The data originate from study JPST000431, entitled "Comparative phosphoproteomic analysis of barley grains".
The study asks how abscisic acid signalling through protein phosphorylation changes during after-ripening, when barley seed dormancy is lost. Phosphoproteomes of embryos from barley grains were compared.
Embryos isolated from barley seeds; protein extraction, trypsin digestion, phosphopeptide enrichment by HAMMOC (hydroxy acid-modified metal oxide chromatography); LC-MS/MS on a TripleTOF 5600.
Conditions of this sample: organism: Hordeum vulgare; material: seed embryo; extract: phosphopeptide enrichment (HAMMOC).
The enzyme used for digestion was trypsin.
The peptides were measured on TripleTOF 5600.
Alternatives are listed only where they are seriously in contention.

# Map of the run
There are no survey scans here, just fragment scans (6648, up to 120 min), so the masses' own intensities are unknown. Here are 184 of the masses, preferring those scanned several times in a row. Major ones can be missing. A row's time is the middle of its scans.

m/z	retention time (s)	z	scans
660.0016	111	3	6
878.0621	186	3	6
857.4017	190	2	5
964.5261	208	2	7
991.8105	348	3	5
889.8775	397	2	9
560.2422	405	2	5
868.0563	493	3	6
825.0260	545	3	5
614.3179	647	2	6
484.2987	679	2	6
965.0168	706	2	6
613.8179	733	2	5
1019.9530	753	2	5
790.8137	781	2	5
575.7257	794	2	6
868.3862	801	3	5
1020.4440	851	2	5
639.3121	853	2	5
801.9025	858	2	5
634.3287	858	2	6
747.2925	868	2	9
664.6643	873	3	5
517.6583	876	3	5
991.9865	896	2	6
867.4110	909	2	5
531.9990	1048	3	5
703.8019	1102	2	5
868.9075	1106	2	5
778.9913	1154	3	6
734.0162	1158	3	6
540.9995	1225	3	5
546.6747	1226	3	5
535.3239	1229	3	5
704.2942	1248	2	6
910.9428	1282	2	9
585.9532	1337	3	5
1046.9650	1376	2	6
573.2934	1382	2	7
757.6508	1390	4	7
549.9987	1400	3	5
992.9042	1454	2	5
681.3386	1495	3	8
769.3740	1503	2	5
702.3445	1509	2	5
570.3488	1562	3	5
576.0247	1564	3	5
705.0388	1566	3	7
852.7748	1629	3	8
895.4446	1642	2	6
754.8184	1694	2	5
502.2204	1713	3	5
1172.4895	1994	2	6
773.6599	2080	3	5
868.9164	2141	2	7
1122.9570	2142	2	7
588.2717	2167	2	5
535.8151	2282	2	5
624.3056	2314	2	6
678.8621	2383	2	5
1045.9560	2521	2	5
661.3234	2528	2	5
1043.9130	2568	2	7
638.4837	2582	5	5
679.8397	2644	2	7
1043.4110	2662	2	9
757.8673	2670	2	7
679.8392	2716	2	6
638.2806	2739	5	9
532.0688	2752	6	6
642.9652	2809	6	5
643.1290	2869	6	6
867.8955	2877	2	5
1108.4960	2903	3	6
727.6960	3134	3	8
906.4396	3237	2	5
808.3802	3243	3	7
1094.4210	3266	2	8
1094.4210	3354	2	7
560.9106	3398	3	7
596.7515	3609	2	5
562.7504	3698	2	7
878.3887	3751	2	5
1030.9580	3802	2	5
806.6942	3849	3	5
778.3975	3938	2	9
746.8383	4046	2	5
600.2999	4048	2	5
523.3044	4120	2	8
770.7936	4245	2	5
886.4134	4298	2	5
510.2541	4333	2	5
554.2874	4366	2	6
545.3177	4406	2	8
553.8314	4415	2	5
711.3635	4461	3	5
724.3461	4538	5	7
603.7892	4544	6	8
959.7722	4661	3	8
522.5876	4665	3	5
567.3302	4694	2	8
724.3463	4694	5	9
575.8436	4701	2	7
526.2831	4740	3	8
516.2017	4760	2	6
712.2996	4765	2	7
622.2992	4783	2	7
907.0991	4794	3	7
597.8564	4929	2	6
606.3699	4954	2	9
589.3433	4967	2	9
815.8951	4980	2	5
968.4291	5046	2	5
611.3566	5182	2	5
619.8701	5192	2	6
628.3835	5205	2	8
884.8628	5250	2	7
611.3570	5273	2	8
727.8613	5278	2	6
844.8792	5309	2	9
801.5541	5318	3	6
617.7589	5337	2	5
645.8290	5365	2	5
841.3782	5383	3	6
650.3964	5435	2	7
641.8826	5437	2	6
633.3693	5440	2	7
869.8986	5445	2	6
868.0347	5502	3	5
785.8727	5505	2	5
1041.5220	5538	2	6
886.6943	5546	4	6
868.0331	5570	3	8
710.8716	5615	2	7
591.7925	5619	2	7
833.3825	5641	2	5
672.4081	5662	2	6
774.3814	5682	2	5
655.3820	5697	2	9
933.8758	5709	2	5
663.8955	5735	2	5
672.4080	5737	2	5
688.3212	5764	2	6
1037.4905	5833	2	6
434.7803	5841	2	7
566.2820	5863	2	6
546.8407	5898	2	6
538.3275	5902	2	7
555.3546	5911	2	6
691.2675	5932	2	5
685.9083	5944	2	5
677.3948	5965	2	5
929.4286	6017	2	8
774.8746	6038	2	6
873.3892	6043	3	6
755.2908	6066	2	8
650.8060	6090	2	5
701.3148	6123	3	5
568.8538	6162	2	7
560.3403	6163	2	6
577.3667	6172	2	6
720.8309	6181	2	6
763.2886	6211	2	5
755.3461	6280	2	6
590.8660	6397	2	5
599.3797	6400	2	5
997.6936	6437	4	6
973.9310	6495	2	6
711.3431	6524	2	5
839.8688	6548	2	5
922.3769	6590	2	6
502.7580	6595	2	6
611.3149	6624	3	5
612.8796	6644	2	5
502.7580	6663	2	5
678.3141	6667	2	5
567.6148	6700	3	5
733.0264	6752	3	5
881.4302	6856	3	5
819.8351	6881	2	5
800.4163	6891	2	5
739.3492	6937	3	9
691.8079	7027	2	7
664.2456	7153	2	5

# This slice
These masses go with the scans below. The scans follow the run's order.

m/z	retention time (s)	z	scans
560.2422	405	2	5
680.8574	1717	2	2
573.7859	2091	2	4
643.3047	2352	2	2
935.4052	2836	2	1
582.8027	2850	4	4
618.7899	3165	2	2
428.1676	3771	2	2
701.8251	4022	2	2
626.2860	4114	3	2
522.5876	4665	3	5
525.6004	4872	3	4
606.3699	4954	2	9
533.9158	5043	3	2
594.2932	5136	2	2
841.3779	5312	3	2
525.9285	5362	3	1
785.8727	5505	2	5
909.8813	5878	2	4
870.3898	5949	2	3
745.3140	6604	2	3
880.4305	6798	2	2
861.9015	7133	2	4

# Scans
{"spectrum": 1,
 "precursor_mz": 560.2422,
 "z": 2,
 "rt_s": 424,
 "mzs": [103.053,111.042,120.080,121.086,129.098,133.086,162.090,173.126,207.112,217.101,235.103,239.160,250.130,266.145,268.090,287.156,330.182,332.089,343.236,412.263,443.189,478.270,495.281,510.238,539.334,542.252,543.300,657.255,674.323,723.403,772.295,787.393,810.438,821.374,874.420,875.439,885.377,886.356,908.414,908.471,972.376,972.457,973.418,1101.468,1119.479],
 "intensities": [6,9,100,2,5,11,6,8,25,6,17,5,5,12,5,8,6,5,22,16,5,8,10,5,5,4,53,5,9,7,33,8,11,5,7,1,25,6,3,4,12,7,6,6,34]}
Putative peptide: FSIDM(+15.99)S(+79.97)PVK
Confidence: secure, 99%
Runners-up: none found
Ion assignments:
y3: 343.236
y4: 510.238
y5: 657.255
y6: 772.295
y7: 885.377
y7^2+: 443.189
b2: 235.103
y4-98: 412.263
y6-98: 674.323
y7-98: 787.393
y7-64: 821.374
y8-98: 874.420
y8-64: 908.414
b2-18: 217.101
b3-18: 330.182
a2: 207.112
precursor: 1119.479
imm. F: 120.080

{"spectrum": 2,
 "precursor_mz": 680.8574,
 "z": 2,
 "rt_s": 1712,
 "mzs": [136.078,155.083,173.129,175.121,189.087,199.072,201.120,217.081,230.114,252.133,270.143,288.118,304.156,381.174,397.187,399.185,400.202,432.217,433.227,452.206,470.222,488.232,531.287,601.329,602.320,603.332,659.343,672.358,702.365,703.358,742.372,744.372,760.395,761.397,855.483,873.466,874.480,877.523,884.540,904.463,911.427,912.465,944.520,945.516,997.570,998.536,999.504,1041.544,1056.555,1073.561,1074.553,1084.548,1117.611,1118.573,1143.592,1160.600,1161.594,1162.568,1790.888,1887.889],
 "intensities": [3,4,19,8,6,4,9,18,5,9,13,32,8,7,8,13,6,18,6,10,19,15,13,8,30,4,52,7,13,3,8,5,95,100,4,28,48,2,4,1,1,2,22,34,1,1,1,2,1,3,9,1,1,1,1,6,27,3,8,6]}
Putative peptide: SLSEAITGAVQER
Confidence: secure, 99%
Runners-up: none found
Ion assignments:
y1: 175.121
y2: 304.156
y3: 432.217
y4: 531.287
y5: 602.320
y6: 659.343
y7: 760.395
y8: 873.466
y9: 944.520
y10: 1073.561
y11: 1160.600
b2: 201.120
b5: 488.232
b6: 601.329
b7: 702.365
y7-18: 742.372
y8-18: 855.483
b3-18: 270.143
b4-18: 399.185
b5-18: 470.222
a2: 173.129
internal-SE-28: 189.087
internal-SE-18: 199.072
internal-SE: 217.081
internal-TGA: 230.114
internal-SEA: 288.118

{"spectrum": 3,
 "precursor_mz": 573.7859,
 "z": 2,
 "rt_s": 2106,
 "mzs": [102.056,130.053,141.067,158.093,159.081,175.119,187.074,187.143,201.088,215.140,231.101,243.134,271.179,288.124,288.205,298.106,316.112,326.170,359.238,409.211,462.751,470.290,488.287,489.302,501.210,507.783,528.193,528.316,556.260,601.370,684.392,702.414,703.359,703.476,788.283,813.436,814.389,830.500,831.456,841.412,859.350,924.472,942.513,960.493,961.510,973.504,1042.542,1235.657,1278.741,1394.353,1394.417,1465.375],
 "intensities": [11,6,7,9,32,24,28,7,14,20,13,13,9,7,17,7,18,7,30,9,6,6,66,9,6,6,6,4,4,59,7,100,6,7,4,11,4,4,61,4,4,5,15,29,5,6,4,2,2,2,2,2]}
Putative peptide: DAEETLQ(+0.98)ALR
Confidence: secure, 99%
Runners-up: none found
Ion assignments:
y1: 175.119
y2: 288.205
y3: 359.238
y4: 488.287
y5: 601.370
y6: 702.414
y7: 831.456
y8: 960.493
b2: 187.074
b3: 316.112
y1-17: 158.093
y2-17: 271.179
y6-18: 684.392
y7-18: 813.436
b3-18: 298.106
b5-18: 528.193
a3: 288.124
internal-TL-28: 187.143
internal-AE: 201.088
internal-TL: 215.140
internal-LQ(+0.98): 243.134
imm. E: 102.056

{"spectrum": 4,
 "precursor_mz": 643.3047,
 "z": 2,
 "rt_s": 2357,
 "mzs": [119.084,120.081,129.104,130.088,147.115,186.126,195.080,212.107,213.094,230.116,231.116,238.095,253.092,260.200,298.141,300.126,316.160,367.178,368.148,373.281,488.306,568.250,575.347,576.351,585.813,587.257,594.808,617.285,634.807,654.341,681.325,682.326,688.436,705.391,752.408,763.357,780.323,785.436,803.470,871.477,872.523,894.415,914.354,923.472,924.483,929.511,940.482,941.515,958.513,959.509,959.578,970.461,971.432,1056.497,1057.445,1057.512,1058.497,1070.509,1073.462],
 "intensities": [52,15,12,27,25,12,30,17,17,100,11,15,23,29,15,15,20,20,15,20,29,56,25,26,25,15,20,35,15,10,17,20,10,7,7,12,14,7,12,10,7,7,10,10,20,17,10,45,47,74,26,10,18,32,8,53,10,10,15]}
Putative peptide: TQS(+79.97)SNLSDILK
Confidence: uncertain, 60%
Runners-up: TQSS(+79.97)NLSDILK (outside chance, 35%)
The peaks do not settle the modification site.
Ion assignments (best match):
y1: 147.115
y2: 260.200
y3: 373.281
y4: 488.306
y5: 575.347
y6: 688.436
y9: 1056.497
b2: 230.116
y1-18: 129.104
y1-17: 130.088
y7-17: 785.436
y9-98: 958.513
b2-18: 212.107
b2-17: 213.094
precursor-17^2+: 634.807

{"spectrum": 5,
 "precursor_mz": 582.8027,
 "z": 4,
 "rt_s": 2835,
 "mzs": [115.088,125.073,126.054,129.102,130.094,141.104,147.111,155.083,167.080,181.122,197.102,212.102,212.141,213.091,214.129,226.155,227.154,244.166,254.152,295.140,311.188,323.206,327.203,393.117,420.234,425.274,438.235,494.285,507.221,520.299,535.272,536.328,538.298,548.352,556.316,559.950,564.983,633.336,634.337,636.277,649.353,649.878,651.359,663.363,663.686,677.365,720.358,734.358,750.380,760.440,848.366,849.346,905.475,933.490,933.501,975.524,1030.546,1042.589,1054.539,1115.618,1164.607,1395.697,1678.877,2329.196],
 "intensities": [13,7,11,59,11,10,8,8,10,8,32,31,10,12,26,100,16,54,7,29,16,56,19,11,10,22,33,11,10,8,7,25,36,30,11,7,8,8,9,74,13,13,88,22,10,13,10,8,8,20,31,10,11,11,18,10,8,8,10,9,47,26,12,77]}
Putative peptide: GRPPKDPNAPPKPKPDPNT(+79.97)PK
Confidence: secure, 99%
Runners-up: none found
Ion assignments:
y1: 147.111
y2: 244.166
y3^2+: 213.091
y5: 636.277
y7: 848.366
y12: 1395.697
y15^3+: 559.950
b2: 214.129
b3: 311.188
b5: 536.328
b6: 651.359
b9: 933.490
b10: 1030.546
b14^3+: 494.285
b16^3+: 564.983
y1-18: 129.102
y2-18: 226.155
y3-98: 327.203
y5-98: 538.298
y7-98: 750.380
y9-98: 975.524
b2-17: 197.102
b6-18: 633.336
b6-17: 634.337
internal-PPK: 323.206
internal-PNT(+79.97): 393.117
internal-PPKD: 438.235
internal-PPKPK: 548.352

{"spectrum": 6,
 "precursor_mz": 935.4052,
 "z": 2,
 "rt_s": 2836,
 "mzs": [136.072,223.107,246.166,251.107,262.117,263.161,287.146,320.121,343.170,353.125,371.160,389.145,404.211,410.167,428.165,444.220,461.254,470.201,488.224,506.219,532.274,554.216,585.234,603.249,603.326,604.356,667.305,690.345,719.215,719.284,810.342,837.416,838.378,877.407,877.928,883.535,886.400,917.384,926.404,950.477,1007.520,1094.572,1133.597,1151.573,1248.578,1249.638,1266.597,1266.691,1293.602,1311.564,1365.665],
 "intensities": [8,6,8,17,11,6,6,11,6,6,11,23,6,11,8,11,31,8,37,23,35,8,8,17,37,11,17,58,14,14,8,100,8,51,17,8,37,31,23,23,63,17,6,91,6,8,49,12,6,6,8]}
Putative peptide: YSS(+79.97)SVDGSGLFSAAGSAAR
Confidence: uncertain, 55%
Runners-up: YSSS(+79.97)VDGSGLFSAAGSAAR (outside chance, 35%); YS(+79.97)SSVDGSGLFSAAGSAAR (outside chance, 10%)
The peaks do not settle the modification site.
Ion assignments (best match):
y5: 461.254
y6: 532.274
y7: 603.326
y8: 690.345
y9: 837.416
y11: 1007.520
y12: 1094.572
y13: 1151.573
y14: 1266.597
y15: 1365.665
y17^2+: 810.342
b2: 251.107
b6: 719.215
y5-17: 444.220
y14-18: 1248.578
b3-98: 320.121
b5-98: 506.219
b14-98: 1311.564
a2: 223.107
precursor-98^2+: 886.400
precursor-18^2+: 926.404
imm. Y: 136.072

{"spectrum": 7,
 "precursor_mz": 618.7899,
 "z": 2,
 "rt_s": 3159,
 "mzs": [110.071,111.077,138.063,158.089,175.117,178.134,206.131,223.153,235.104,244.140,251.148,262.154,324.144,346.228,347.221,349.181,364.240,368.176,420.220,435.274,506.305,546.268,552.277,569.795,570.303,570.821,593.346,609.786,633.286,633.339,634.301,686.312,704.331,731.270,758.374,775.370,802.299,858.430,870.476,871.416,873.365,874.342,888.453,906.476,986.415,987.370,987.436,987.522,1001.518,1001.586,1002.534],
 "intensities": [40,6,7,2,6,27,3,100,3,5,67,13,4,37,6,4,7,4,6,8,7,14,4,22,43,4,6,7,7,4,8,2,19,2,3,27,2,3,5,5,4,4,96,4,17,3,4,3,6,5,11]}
Putative peptide: HILAASGS(+79.97)ASSR
Confidence: probable, 90%
Runners-up: HILAAS(+79.97)GSASSR (outside chance, 5%)
The peaks do not settle the modification site.
Ion assignments (best match):
y1: 175.117
y2: 262.154
y3: 349.181
y4: 420.220
y7: 731.270
y8: 802.299
y10: 986.415
b2: 251.148
b3: 364.240
b4: 435.274
b5: 506.305
b6: 593.346
y2-18: 244.140
y6-98: 546.268
y7-98: 633.286
y8-98: 704.331
y9-98: 775.370
y10-98: 888.453
y11-98: 1001.518
b3-18: 346.228
a2: 223.153
precursor-98^2+: 569.795
precursor-18^2+: 609.786
imm. H: 110.071

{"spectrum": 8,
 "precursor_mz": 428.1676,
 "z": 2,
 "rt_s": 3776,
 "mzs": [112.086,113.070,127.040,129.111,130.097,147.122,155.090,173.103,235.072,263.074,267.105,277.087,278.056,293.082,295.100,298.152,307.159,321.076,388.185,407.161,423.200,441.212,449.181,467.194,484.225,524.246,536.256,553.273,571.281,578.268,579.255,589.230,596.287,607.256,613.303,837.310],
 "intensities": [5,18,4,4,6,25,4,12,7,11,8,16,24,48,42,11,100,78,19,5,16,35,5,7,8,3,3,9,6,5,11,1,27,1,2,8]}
Putative peptide: no confident match

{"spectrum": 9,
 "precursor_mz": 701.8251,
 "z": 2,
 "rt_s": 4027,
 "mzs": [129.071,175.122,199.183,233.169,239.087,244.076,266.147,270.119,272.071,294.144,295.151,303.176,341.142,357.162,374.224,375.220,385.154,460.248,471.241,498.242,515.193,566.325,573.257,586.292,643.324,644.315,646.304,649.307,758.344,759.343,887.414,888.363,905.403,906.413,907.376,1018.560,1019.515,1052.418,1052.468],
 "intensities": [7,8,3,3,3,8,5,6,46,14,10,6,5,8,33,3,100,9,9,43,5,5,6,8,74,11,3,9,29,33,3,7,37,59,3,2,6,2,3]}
Putative peptide: (-17.03)-QC(+57.02)LIFDGPDAGAR
Confidence: secure, 99%
Runners-up: none found
Ion assignments:
y1: 175.122
y3: 303.176
y6: 586.292
y7: 643.324
y8: 758.344
y9: 905.403
y12^2+: 646.304
b2: 272.071
b3: 385.154
b4: 498.242
y9-18: 887.414
a2: 244.076
a3: 357.162

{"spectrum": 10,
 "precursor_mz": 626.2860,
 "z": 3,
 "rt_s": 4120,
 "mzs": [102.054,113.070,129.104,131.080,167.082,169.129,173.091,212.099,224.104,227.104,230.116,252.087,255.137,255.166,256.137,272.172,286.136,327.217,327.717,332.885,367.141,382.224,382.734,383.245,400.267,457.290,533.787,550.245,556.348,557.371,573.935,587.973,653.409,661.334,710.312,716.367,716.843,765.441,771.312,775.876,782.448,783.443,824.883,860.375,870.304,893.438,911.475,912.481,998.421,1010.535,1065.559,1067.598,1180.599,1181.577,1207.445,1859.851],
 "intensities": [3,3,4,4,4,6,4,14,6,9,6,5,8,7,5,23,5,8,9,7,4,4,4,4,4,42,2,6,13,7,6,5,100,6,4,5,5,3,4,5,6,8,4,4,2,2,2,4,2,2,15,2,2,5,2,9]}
Putative peptide: ASATQS(+79.97)ADGPEEPVGKPR
Confidence: favoured, 65%
Runners-up: AS(+79.97)ATQSADGPEEPVGKPR (outside chance, 20%); ASAT(+79.97)QSADGPEEPVGKPR (outside chance, 15%)
The peaks do not settle the modification site.
Ion assignments (best match):
y2: 272.172
y3: 400.267
y4: 457.290
y5: 556.348
y6: 653.409
y7: 782.448
y10: 1065.559
y11: 1180.599
b3: 230.116
y3-17: 383.245
b3-18: 212.099
a2: 131.080
internal-AT: 173.091
internal-PE: 227.104
imm. E: 102.054

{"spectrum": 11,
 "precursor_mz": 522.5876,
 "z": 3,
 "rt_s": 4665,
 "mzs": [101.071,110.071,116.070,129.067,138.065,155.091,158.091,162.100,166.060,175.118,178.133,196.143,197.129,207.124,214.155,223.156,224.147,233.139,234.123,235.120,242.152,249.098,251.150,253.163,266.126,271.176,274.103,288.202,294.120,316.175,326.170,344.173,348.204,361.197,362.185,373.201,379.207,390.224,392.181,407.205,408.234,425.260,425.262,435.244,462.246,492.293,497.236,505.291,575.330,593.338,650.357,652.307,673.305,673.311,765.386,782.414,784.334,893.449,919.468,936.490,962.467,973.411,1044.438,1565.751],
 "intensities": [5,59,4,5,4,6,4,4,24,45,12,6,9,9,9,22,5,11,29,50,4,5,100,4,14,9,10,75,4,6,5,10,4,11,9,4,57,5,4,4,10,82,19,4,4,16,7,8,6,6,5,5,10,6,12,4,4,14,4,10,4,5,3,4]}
Putative peptide: LHQITGDQC(+47.98)PHLR
Confidence: probable, 90%
Runners-up: none found
Ion assignments:
y1: 175.118
y2: 288.202
y3: 425.262
y5: 673.311
y8: 973.411
b2: 251.150
b3: 379.207
b4: 492.293
b5: 593.338
b6: 650.357
b7: 765.386
b8: 893.449
b9: 1044.438
y1-17: 158.091
y2-17: 271.176
y3-17: 408.234
y4-17: 505.291
y6-17: 784.334
b2-18: 233.139
b3-18: 361.197
b3-17: 362.185
b5-18: 575.330
a2: 223.156
precursor: 1565.751
internal-PH-28: 207.124
internal-QI-28: 214.155
internal-PH: 235.120
internal-QI: 242.152
internal-HQ: 266.126
internal-TGD: 274.103
internal-PHL: 348.204
imm. Q: 101.071
imm. H: 110.071

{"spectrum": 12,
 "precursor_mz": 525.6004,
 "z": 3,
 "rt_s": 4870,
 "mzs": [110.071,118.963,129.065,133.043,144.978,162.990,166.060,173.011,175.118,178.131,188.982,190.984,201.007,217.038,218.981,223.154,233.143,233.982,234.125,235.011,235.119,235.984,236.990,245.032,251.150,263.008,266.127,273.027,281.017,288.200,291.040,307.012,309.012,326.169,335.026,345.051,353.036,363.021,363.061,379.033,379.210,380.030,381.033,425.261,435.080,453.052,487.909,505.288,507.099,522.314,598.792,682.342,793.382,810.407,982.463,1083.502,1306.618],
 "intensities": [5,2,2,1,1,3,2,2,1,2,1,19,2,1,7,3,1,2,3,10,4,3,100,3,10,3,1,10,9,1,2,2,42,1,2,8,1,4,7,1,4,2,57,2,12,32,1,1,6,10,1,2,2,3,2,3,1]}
Compared with scan 11, this peptide measures about 9.04 Da heavier. The peaks in common include that scan's b2, b3, y1, y2 and y3. Moved by the same mass: scan 11's y5 to 682.342, y8 to 982.463.
Putative peptide: LHQITGDQC(+57.02)PHLR
Confidence: probable, 90%
Runners-up: none found
Ion assignments:
y1: 175.118
y2: 288.200
y3: 425.261
y4: 522.314
y5: 682.342
y6: 810.407
y8: 982.463
y9: 1083.502
y10^2+: 598.792
b2: 251.150
b3: 379.210
y4-17: 505.288
y6-17: 793.382
y11-18: 1306.618
b2-18: 233.143
a2: 223.154
imm. H: 110.071
imm. C(cam): 133.043

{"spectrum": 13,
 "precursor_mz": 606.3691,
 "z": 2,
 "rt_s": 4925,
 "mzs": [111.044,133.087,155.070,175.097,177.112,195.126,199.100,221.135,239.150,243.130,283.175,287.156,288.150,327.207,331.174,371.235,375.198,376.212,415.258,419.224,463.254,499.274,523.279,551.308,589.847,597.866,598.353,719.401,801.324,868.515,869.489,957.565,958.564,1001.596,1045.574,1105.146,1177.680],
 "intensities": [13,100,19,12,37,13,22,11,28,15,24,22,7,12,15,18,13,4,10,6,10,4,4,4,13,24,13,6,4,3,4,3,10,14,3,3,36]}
Putative peptide: no reliable match

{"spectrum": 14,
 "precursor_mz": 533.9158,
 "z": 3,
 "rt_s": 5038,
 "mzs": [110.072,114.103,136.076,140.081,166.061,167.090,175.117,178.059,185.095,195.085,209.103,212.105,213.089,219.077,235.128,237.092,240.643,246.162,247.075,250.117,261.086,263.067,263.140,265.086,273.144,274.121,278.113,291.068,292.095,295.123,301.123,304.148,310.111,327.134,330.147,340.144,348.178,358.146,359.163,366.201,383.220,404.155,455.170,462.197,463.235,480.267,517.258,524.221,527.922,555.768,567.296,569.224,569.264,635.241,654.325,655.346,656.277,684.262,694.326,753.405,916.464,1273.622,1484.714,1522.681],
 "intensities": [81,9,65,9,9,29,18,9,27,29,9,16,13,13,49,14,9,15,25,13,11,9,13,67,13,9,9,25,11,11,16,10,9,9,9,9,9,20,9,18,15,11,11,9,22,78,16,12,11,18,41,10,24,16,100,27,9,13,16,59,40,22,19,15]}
Putative peptide: DPNYGHYVSSPHAR
Confidence: secure, 99%
Runners-up: none found
Ion assignments:
y1: 175.117
y3: 383.220
y4: 480.267
y5: 567.296
y6: 654.325
y7: 753.405
y8: 916.464
y10^2+: 555.768
y11: 1273.622
y12^2+: 694.326
y13: 1484.714
b2: 213.089
b3: 327.134
b6: 684.262
y4-17: 463.235
a2: 185.095
a6: 656.277
internal-HA: 209.103
internal-PN: 212.105
internal-NY-28: 250.117
internal-YV: 263.140
internal-NY: 278.113
imm. H: 110.072
imm. Y: 136.076

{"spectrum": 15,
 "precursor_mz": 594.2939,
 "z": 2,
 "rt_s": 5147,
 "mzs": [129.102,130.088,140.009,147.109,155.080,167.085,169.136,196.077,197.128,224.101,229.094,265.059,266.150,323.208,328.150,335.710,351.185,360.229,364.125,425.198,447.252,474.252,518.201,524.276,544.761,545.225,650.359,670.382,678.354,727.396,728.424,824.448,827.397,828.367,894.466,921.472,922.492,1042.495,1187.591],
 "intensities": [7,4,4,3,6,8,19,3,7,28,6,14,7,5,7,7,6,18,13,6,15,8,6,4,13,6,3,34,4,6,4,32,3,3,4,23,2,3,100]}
Putative peptide: VPS(+79.97)PGPVNNVK
Confidence: secure, 99%
Runners-up: none found
Ion assignments:
y3: 360.229
y6: 670.382
y7: 727.396
y8: 824.448
y10^2+: 544.761
b2: 197.128
b3: 364.125
b5: 518.201
b8: 828.367
y1-18: 129.102
y1-17: 130.088
y9-98^2+: 447.252
b3-98: 266.150
a2: 169.136

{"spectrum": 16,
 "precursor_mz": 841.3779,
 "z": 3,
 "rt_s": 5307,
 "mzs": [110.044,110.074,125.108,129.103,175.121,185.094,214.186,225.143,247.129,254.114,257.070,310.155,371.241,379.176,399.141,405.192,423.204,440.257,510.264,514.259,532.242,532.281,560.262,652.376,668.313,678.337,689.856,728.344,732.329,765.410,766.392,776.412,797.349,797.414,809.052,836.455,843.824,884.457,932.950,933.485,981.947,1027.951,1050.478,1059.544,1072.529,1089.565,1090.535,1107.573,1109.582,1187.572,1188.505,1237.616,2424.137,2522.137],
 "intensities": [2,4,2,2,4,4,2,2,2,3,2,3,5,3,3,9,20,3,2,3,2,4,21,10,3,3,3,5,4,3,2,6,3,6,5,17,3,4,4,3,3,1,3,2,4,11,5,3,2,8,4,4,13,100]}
Putative peptide: (+42.01)-AATHHPAS(+79.97)PTGGKPSS(+79.97)PSPPSPVR
Confidence: favoured, 75%
Runners-up: (+42.01)-AATHHPAS(+79.97)PTGGKPS(+79.97)SPSPPSPVR (outside chance, 10%)
The peaks do not settle the modification site.
Ion assignments (best match):
y1: 175.121
y3: 371.241
y6: 652.376
y8: 836.455
y11: 1187.572
y19^2+: 981.947
y20^2+: 1050.478
b2: 185.094
b4: 423.204
b5: 560.262
b7: 728.344
b13^2+: 668.313
b16^2+: 843.824
y4-18: 440.257
y11-98: 1089.565
y13-17^2+: 678.337
y16-98^2+: 765.410
y19-98^2+: 932.950
b4-18: 405.192
b13-98: 1237.616
precursor: 2522.137
internal-ATH: 310.155
imm. H: 110.074

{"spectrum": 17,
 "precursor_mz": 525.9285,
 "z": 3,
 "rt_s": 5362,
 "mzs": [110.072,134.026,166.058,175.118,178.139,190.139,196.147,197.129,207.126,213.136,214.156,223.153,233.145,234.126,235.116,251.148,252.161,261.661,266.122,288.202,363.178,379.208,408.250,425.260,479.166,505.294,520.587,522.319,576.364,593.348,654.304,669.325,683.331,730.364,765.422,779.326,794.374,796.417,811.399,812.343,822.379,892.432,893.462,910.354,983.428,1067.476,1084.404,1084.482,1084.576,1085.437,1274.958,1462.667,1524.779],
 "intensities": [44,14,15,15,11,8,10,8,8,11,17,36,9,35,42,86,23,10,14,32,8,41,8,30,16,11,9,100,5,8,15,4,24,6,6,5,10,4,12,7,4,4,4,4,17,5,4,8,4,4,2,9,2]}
Relative to scan 12, the neutral mass is about 0.98 Da heavier. Recurring here: that scan's b2, b3, y1, y2, y3 and y4. Shifted by that mass: scan 12's y6 to 811.399, y8 to 983.428, y9 to 1084.482.
Putative peptide: LHQITGDQ(+0.98)C(+57.02)PHLR
Confidence: secure, 98%
Runners-up: none found
Ion assignments:
y1: 175.118
y2: 288.202
y3: 425.260
y3^2+: 213.136
y4: 522.319
y4^2+: 261.661
y6: 811.399
y8: 983.428
y9: 1084.482
y12: 1462.667
b2: 251.148
b3: 379.208
b5: 593.348
y4-17: 505.294
y6-17: 794.374
y9-17: 1067.476
y11-18^2+: 654.304
a2: 223.153
internal-PH-28: 207.126
internal-PH: 235.116
internal-HQ: 266.122
imm. H: 110.072

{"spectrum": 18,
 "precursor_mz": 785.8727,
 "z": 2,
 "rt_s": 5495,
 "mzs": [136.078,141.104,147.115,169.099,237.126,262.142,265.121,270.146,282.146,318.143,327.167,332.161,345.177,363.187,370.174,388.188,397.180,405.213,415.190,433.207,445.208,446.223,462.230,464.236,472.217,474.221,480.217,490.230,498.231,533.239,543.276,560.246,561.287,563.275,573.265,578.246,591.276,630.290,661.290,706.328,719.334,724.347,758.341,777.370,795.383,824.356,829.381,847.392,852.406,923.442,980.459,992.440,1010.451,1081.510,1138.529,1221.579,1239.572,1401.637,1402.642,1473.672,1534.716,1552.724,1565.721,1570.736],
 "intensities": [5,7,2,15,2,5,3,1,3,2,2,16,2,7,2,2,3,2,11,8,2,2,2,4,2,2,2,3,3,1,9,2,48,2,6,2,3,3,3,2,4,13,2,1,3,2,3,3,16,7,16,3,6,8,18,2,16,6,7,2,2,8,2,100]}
Putative peptide: PAYTGTGAGAYPTTDK
Confidence: secure, 99%
Runners-up: none found
Ion assignments:
y1: 147.115
y2: 262.142
y3: 363.187
y4: 464.236
y5: 561.287
y6: 724.347
y7: 795.383
y8: 852.406
y9: 923.442
y9^2+: 462.230
y10: 980.459
y11: 1081.510
y12: 1138.529
y13: 1239.572
y14: 1402.642
y15: 1473.672
b2: 169.099
b3: 332.161
b4: 433.207
b5: 490.230
b6: 591.276
b8: 719.334
b10: 847.392
b11: 1010.451
y3-18: 345.177
y4-18: 446.223
y5-18: 543.276
y6-18: 706.328
y13-18: 1221.579
b4-18: 415.190
b5-18: 472.217
b6-18: 573.265
b7-18: 630.290
b9-18: 758.341
b10-18: 829.381
b11-18: 992.440
a2: 141.104
a4: 405.213
precursor-17^2+: 777.370
precursor: 1570.736
imm. Y: 136.078

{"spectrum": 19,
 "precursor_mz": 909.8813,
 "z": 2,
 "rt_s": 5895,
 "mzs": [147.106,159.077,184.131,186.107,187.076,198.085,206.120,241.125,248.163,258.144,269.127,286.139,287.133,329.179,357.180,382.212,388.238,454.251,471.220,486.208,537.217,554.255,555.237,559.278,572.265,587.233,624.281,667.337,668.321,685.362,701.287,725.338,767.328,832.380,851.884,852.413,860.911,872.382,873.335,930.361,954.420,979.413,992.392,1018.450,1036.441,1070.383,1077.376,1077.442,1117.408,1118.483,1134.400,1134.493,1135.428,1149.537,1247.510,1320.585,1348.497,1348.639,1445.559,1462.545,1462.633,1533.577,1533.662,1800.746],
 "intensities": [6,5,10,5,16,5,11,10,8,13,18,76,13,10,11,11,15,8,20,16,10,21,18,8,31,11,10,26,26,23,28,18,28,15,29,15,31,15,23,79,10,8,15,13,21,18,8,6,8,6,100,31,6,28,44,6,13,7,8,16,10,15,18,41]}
Putative peptide: DAVANTLGM(+15.99)GGDNTS(+79.97)ATK
Confidence: favoured, 65%
Runners-up: DAVANTLGM(+15.99)GGDNT(+79.97)SATK (outside chance, 20%); DAVANTLGM(+15.99)GGDNTSAT(+79.97)K (outside chance, 10%)
The peaks do not settle the modification site.
Ion assignments (best match):
y2: 248.163
y5: 587.233
y6: 701.287
y8: 873.335
y9: 930.361
y10: 1077.376
y11: 1134.400
y12: 1247.510
y15^2+: 767.328
b3: 286.139
b4: 357.180
b5: 471.220
b6: 572.265
b7: 685.362
b12: 1118.483
y9-98: 832.380
y10-98: 979.413
y11-98: 1036.441
y11-17: 1117.408
y12-98: 1149.537
y14-17: 1445.559
b6-18: 554.255
b6-17: 555.237
b7-18: 667.337
b7-17: 668.321
b8-17: 725.338
b9-17: 872.382
a2: 159.077
a3: 258.144
internal-ANT: 287.133

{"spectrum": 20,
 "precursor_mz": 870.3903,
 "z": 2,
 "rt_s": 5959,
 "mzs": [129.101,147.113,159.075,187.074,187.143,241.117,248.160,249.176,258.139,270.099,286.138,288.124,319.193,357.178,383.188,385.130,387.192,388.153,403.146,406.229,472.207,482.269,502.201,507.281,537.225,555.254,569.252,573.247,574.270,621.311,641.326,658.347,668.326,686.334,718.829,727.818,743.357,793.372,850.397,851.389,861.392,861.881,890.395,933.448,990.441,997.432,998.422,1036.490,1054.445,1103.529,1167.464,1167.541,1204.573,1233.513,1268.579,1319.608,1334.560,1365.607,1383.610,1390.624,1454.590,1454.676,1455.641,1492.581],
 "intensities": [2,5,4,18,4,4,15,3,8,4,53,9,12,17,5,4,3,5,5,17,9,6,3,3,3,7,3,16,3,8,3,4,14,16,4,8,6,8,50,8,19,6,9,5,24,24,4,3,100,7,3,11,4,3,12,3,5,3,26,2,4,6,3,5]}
Putative peptide: DAVAN(+0.98)TLGM(+15.99)GGDNTSATK
Confidence: secure, 99%
Runners-up: none found
Ion assignments:
y1: 147.113
y2: 248.160
y3: 319.193
y4: 406.229
y5: 507.281
y6: 621.311
y8: 793.372
y9: 850.397
y10: 997.432
y11: 1054.445
y12: 1167.541
y13: 1268.579
y14: 1383.610
y15^2+: 727.818
b2: 187.074
b3: 286.138
b4: 357.178
b5: 472.207
b6: 573.247
b7: 686.334
b8: 743.357
b9: 890.395
b13: 1233.513
b14: 1334.560
y12-64: 1103.529
y14-64: 1319.608
y14-18: 1365.607
y15-18^2+: 718.829
b7-18: 668.326
a2: 159.075
a7: 658.347
precursor-18^2+: 861.392
precursor-17^2+: 861.881

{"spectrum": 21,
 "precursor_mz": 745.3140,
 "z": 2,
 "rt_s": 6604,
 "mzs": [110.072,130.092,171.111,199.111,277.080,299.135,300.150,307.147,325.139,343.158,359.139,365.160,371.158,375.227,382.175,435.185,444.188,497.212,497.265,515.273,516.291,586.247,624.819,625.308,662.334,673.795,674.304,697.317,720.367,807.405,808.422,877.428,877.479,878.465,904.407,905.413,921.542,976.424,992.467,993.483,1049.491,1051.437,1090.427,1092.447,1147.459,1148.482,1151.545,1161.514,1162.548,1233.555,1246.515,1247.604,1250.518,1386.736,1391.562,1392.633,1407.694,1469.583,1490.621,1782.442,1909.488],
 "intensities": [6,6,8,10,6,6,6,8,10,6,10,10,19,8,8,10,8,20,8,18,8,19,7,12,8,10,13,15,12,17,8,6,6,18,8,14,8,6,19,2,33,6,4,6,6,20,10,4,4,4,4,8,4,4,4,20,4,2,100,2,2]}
Putative peptide: SGPTGDASGFAS(+79.97)VEK
Confidence: probable, 90%
Runners-up: SGPTGDAS(+79.97)GFASVEK (outside chance, 5%)
The peaks do not settle the modification site.
Ion assignments (best match):
y3: 375.227
y10: 1090.427
y11: 1147.459
b4: 343.158
b7: 586.247
y5-98: 515.273
y6-98: 662.334
y8-17^2+: 444.188
y9-98: 877.428
y10-98: 992.467
y11-98: 1049.491
y13-98: 1247.604
b5-18: 382.175

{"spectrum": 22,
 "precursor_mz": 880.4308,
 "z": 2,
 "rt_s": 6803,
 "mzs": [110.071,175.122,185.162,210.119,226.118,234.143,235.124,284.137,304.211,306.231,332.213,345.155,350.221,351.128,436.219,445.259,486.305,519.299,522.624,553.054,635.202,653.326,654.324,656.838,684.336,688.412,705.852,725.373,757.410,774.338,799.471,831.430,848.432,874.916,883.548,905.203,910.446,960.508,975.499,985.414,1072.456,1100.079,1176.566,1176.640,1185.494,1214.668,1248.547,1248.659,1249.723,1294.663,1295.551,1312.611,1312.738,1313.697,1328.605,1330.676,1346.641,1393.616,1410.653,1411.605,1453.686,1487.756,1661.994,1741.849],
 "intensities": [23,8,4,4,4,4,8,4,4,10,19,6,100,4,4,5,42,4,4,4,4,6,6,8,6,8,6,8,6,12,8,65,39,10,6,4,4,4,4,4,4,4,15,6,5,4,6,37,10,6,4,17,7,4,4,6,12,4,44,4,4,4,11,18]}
Putative peptide: VLHPQLSGQM(+15.99)S(+79.97)PLTR
Confidence: probable, 95%
Runners-up: VLHPQLS(+79.97)GQM(+15.99)SPLTR (outside chance, 5%)
The peaks do not settle the modification site.
Ion assignments (best match):
y1: 175.122
y4: 486.305
y8: 985.414
y9: 1072.456
y12: 1410.653
b3: 350.221
b6: 688.412
b9: 960.508
y12-17: 1393.616
y12-98^2+: 656.838
y13-98^2+: 725.373
b3-18: 332.213
b11-98: 1176.566
b14-98: 1487.756
a2: 185.162
precursor-98^2+: 831.430
precursor-64^2+: 848.432
internal-PQ: 226.118
imm. H: 110.071

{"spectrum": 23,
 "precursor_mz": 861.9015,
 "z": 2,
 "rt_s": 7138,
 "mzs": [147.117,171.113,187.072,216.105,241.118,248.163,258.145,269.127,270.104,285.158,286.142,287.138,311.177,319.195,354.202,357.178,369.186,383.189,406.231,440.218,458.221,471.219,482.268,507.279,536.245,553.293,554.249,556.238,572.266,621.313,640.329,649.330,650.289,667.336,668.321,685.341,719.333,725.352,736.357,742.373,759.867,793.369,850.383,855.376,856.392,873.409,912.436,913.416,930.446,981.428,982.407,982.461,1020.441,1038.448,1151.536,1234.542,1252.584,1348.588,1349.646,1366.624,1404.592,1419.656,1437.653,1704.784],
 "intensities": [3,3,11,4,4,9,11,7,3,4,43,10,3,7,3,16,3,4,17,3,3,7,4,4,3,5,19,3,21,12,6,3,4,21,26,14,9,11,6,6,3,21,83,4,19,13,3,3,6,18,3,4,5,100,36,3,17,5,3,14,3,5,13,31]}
Against scan 20, this peptide measures about 16.98 Da lighter. Shared peaks include scan 20's b4, y2, y3, y4, y5, y6, y8 and y9. Shifted by that mass, divided by the ion's charge: scan 20's b9 to 873.409, y14 to 1366.624, y15^2+ to 719.333.
Putative peptide: DAVANTLGMGGDNTSATK
Confidence: probable, 90%
Runners-up: DAVANTLGMGGDNTSTAK (outside chance, 5%)
More than one sequence is compatible with the scan.
Ion assignments (best match):
y2: 248.163
y3: 319.195
y4: 406.231
y5: 507.279
y6: 621.313
y7: 736.357
y8: 793.369
y9: 850.383
y10: 981.428
y11: 1038.448
y12: 1151.536
y13: 1252.584
y14: 1366.624
y15: 1437.653
y15^2+: 719.333
b2: 187.072
b3: 286.142
b4: 357.178
b5: 471.219
b6: 572.266
b7: 685.341
b8: 742.373
b9: 873.409
b10: 930.446
b15: 1404.592
y11-18: 1020.441
y15-18: 1419.656
y16-18^2+: 759.867
b6-18: 554.249
b7-18: 667.336
b7-17: 668.321
b8-17: 725.352
b9-17: 856.392
b10-18: 912.436
b10-17: 913.416
a3: 258.145
internal-AV: 171.113
internal-VAN: 285.158

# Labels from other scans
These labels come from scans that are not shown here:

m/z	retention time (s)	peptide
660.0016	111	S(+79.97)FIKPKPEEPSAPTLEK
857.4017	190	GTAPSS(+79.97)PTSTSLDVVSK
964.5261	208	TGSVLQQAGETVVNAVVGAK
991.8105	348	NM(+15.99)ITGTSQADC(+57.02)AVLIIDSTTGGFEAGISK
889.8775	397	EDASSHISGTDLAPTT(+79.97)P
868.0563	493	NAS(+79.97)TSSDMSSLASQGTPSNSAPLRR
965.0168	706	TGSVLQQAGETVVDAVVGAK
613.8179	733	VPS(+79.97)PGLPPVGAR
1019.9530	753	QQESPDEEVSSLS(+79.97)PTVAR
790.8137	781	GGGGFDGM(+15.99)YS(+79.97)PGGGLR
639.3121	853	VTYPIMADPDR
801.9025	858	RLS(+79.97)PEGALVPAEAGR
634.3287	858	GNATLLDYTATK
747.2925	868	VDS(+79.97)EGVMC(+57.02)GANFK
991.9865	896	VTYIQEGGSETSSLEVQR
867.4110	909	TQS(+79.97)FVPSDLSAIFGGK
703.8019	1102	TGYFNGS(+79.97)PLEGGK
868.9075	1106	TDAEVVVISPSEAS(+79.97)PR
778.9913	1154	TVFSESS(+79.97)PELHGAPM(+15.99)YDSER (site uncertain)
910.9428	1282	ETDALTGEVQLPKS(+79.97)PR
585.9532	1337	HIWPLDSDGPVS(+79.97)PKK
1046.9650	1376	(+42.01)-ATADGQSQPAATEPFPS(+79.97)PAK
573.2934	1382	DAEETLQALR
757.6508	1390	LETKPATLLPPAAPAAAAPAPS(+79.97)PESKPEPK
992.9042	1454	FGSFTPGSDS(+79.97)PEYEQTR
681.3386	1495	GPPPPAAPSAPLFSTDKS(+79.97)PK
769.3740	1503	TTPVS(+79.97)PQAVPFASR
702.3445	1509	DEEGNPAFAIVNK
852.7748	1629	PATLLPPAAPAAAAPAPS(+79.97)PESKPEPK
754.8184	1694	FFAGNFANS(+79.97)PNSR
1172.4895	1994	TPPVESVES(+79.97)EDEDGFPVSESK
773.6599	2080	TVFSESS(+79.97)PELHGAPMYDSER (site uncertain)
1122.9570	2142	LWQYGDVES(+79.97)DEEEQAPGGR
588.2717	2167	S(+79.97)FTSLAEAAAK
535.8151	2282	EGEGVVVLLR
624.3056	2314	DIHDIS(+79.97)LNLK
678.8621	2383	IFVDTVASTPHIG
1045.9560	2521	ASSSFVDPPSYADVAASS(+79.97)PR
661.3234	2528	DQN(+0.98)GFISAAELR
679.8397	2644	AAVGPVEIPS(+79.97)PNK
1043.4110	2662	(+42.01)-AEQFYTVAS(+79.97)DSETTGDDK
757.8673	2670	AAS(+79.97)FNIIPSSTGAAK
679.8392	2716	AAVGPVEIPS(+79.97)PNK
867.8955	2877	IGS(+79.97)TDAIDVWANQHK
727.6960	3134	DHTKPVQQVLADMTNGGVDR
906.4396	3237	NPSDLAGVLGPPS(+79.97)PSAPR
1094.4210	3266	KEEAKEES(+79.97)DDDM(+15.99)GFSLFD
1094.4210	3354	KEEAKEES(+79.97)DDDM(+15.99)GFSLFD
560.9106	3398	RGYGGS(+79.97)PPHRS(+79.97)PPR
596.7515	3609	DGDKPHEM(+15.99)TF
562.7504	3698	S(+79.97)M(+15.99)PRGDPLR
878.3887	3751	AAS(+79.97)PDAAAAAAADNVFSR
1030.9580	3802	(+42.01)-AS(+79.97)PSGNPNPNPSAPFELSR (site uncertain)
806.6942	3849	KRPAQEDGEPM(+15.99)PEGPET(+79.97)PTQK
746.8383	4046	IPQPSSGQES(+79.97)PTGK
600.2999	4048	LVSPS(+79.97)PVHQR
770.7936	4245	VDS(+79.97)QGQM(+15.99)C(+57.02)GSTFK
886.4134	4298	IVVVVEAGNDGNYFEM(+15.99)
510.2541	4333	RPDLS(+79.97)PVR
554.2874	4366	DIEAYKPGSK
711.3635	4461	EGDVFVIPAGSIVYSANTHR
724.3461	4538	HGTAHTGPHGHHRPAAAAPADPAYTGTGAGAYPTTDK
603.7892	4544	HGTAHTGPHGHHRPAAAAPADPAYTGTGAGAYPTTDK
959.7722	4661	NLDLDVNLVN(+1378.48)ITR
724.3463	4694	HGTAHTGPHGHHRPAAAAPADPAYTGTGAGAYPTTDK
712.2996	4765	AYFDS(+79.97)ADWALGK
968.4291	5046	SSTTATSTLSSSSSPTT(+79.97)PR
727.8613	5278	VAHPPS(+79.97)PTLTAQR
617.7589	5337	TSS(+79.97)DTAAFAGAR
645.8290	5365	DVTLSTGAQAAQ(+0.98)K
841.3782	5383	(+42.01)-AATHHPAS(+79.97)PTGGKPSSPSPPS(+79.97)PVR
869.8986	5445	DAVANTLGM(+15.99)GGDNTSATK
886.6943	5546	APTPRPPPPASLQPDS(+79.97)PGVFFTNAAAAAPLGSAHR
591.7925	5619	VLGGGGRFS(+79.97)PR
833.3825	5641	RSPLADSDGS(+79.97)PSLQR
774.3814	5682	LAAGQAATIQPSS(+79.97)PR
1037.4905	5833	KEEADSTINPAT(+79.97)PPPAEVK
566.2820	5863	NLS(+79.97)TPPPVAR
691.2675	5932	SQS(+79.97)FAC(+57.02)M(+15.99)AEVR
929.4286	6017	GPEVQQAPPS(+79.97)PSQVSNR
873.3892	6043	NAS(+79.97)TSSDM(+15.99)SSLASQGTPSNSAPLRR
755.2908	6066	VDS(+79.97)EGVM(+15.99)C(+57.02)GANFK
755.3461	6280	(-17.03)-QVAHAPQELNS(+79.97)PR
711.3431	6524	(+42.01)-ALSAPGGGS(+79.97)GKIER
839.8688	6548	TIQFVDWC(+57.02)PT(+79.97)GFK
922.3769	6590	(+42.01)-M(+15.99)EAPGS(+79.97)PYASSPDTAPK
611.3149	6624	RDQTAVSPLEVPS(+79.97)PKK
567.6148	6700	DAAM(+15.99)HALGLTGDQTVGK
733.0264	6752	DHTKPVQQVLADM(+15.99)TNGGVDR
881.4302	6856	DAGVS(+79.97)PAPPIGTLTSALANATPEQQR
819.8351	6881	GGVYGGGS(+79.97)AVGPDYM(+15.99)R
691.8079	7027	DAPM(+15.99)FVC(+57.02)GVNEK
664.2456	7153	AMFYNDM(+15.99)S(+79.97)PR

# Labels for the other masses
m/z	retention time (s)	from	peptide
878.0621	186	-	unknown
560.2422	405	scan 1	FSIDM(+15.99)S(+79.97)PVK
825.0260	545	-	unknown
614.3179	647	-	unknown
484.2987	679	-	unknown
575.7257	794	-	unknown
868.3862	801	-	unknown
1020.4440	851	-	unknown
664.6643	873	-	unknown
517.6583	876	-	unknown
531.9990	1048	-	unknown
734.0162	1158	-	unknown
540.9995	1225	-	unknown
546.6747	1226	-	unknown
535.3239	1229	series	probably a PEG-type polymer or detergent, one of a series with steps of C2H4O
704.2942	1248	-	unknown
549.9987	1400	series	probably a PEG-type polymer or detergent, one of a series with steps of C2H4O
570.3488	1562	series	probably a PEG-type polymer or detergent, one of a series with steps of C2H4O
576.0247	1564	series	probably a PEG-type polymer or detergent, one of a series with steps of C2H4O
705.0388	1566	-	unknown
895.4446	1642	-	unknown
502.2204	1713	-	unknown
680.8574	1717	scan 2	SLSEAITGAVQER
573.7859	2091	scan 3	DAEETLQ(+0.98)ALR
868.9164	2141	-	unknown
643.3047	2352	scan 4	TQS(+79.97)SNLSDILK (site uncertain)
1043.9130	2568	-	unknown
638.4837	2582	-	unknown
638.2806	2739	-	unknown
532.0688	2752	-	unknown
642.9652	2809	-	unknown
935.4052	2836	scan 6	YSS(+79.97)SVDGSGLFSAAGSAAR (site uncertain)
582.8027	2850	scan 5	GRPPKDPNAPPKPKPDPNT(+79.97)PK
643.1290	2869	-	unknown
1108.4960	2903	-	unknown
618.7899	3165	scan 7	HILAASGS(+79.97)ASSR (site uncertain)
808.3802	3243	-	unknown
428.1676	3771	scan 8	unknown
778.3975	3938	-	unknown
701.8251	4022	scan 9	(-17.03)-QC(+57.02)LIFDGPDAGAR
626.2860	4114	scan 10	ASATQS(+79.97)ADGPEEPVGKPR (site uncertain)
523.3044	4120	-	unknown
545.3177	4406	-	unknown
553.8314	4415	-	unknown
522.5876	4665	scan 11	LHQITGDQC(+47.98)PHLR
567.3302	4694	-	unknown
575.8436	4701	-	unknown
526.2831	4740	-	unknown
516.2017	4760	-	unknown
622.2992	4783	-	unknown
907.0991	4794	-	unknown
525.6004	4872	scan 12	LHQITGDQC(+57.02)PHLR
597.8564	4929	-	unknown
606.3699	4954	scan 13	probably a PEG-type polymer or detergent, one of a series with steps of C2H4O
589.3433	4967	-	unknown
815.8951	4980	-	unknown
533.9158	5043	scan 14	DPNYGHYVSSPHAR
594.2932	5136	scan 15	VPS(+79.97)PGPVNNVK
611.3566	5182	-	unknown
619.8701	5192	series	probably a PEG-type polymer or detergent, one of a series with steps of C2H4O
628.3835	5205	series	probably a PEG-type polymer or detergent, one of a series with steps of C2H4O
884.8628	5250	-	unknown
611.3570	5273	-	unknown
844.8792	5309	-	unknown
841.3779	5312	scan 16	(+42.01)-AATHHPAS(+79.97)PTGGKPSS(+79.97)PSPPSPVR (site uncertain)
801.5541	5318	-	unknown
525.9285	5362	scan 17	LHQITGDQ(+0.98)C(+57.02)PHLR
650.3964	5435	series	probably a PEG-type polymer or detergent, one of a series with steps of C2H4O
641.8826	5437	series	probably a PEG-type polymer or detergent, one of a series with steps of C2H4O
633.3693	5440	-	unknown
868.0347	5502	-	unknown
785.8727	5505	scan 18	PAYTGTGAGAYPTTDK
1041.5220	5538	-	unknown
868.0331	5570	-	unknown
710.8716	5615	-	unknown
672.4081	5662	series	probably a PEG-type polymer or detergent, one of a series with steps of C2H4O
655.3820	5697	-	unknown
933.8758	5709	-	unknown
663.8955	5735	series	probably a PEG-type polymer or detergent, one of a series with steps of C2H4O
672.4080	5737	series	probably a PEG-type polymer or detergent, one of a series with steps of C2H4O
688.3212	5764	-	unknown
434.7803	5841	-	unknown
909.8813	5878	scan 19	DAVANTLGM(+15.99)GGDNTS(+79.97)ATK (site uncertain)
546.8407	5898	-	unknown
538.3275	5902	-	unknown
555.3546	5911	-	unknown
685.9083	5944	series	probably a PEG-type polymer or detergent, one of a series with steps of C2H4O
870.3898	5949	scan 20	DAVAN(+0.98)TLGM(+15.99)GGDNTSATK
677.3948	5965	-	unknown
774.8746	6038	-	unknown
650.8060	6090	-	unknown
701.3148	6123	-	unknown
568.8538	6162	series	probably a PEG-type polymer or detergent, one of a series with steps of C2H4O
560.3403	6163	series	probably a PEG-type polymer or detergent, one of a series with steps of C2H4O
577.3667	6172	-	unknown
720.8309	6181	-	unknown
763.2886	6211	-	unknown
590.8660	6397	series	probably a PEG-type polymer or detergent, one of a series with steps of C2H4O
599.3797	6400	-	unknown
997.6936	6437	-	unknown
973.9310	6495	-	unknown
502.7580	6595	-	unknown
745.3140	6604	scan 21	SGPTGDASGFAS(+79.97)VEK (site uncertain)
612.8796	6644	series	probably a PEG-type polymer or detergent, one of a series with steps of C2H4O
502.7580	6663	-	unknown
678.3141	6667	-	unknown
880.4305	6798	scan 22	VLHPQLSGQM(+15.99)S(+79.97)PLTR (site uncertain)
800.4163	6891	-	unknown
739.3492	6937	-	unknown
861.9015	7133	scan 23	DAVANTLGMGGDNTSATK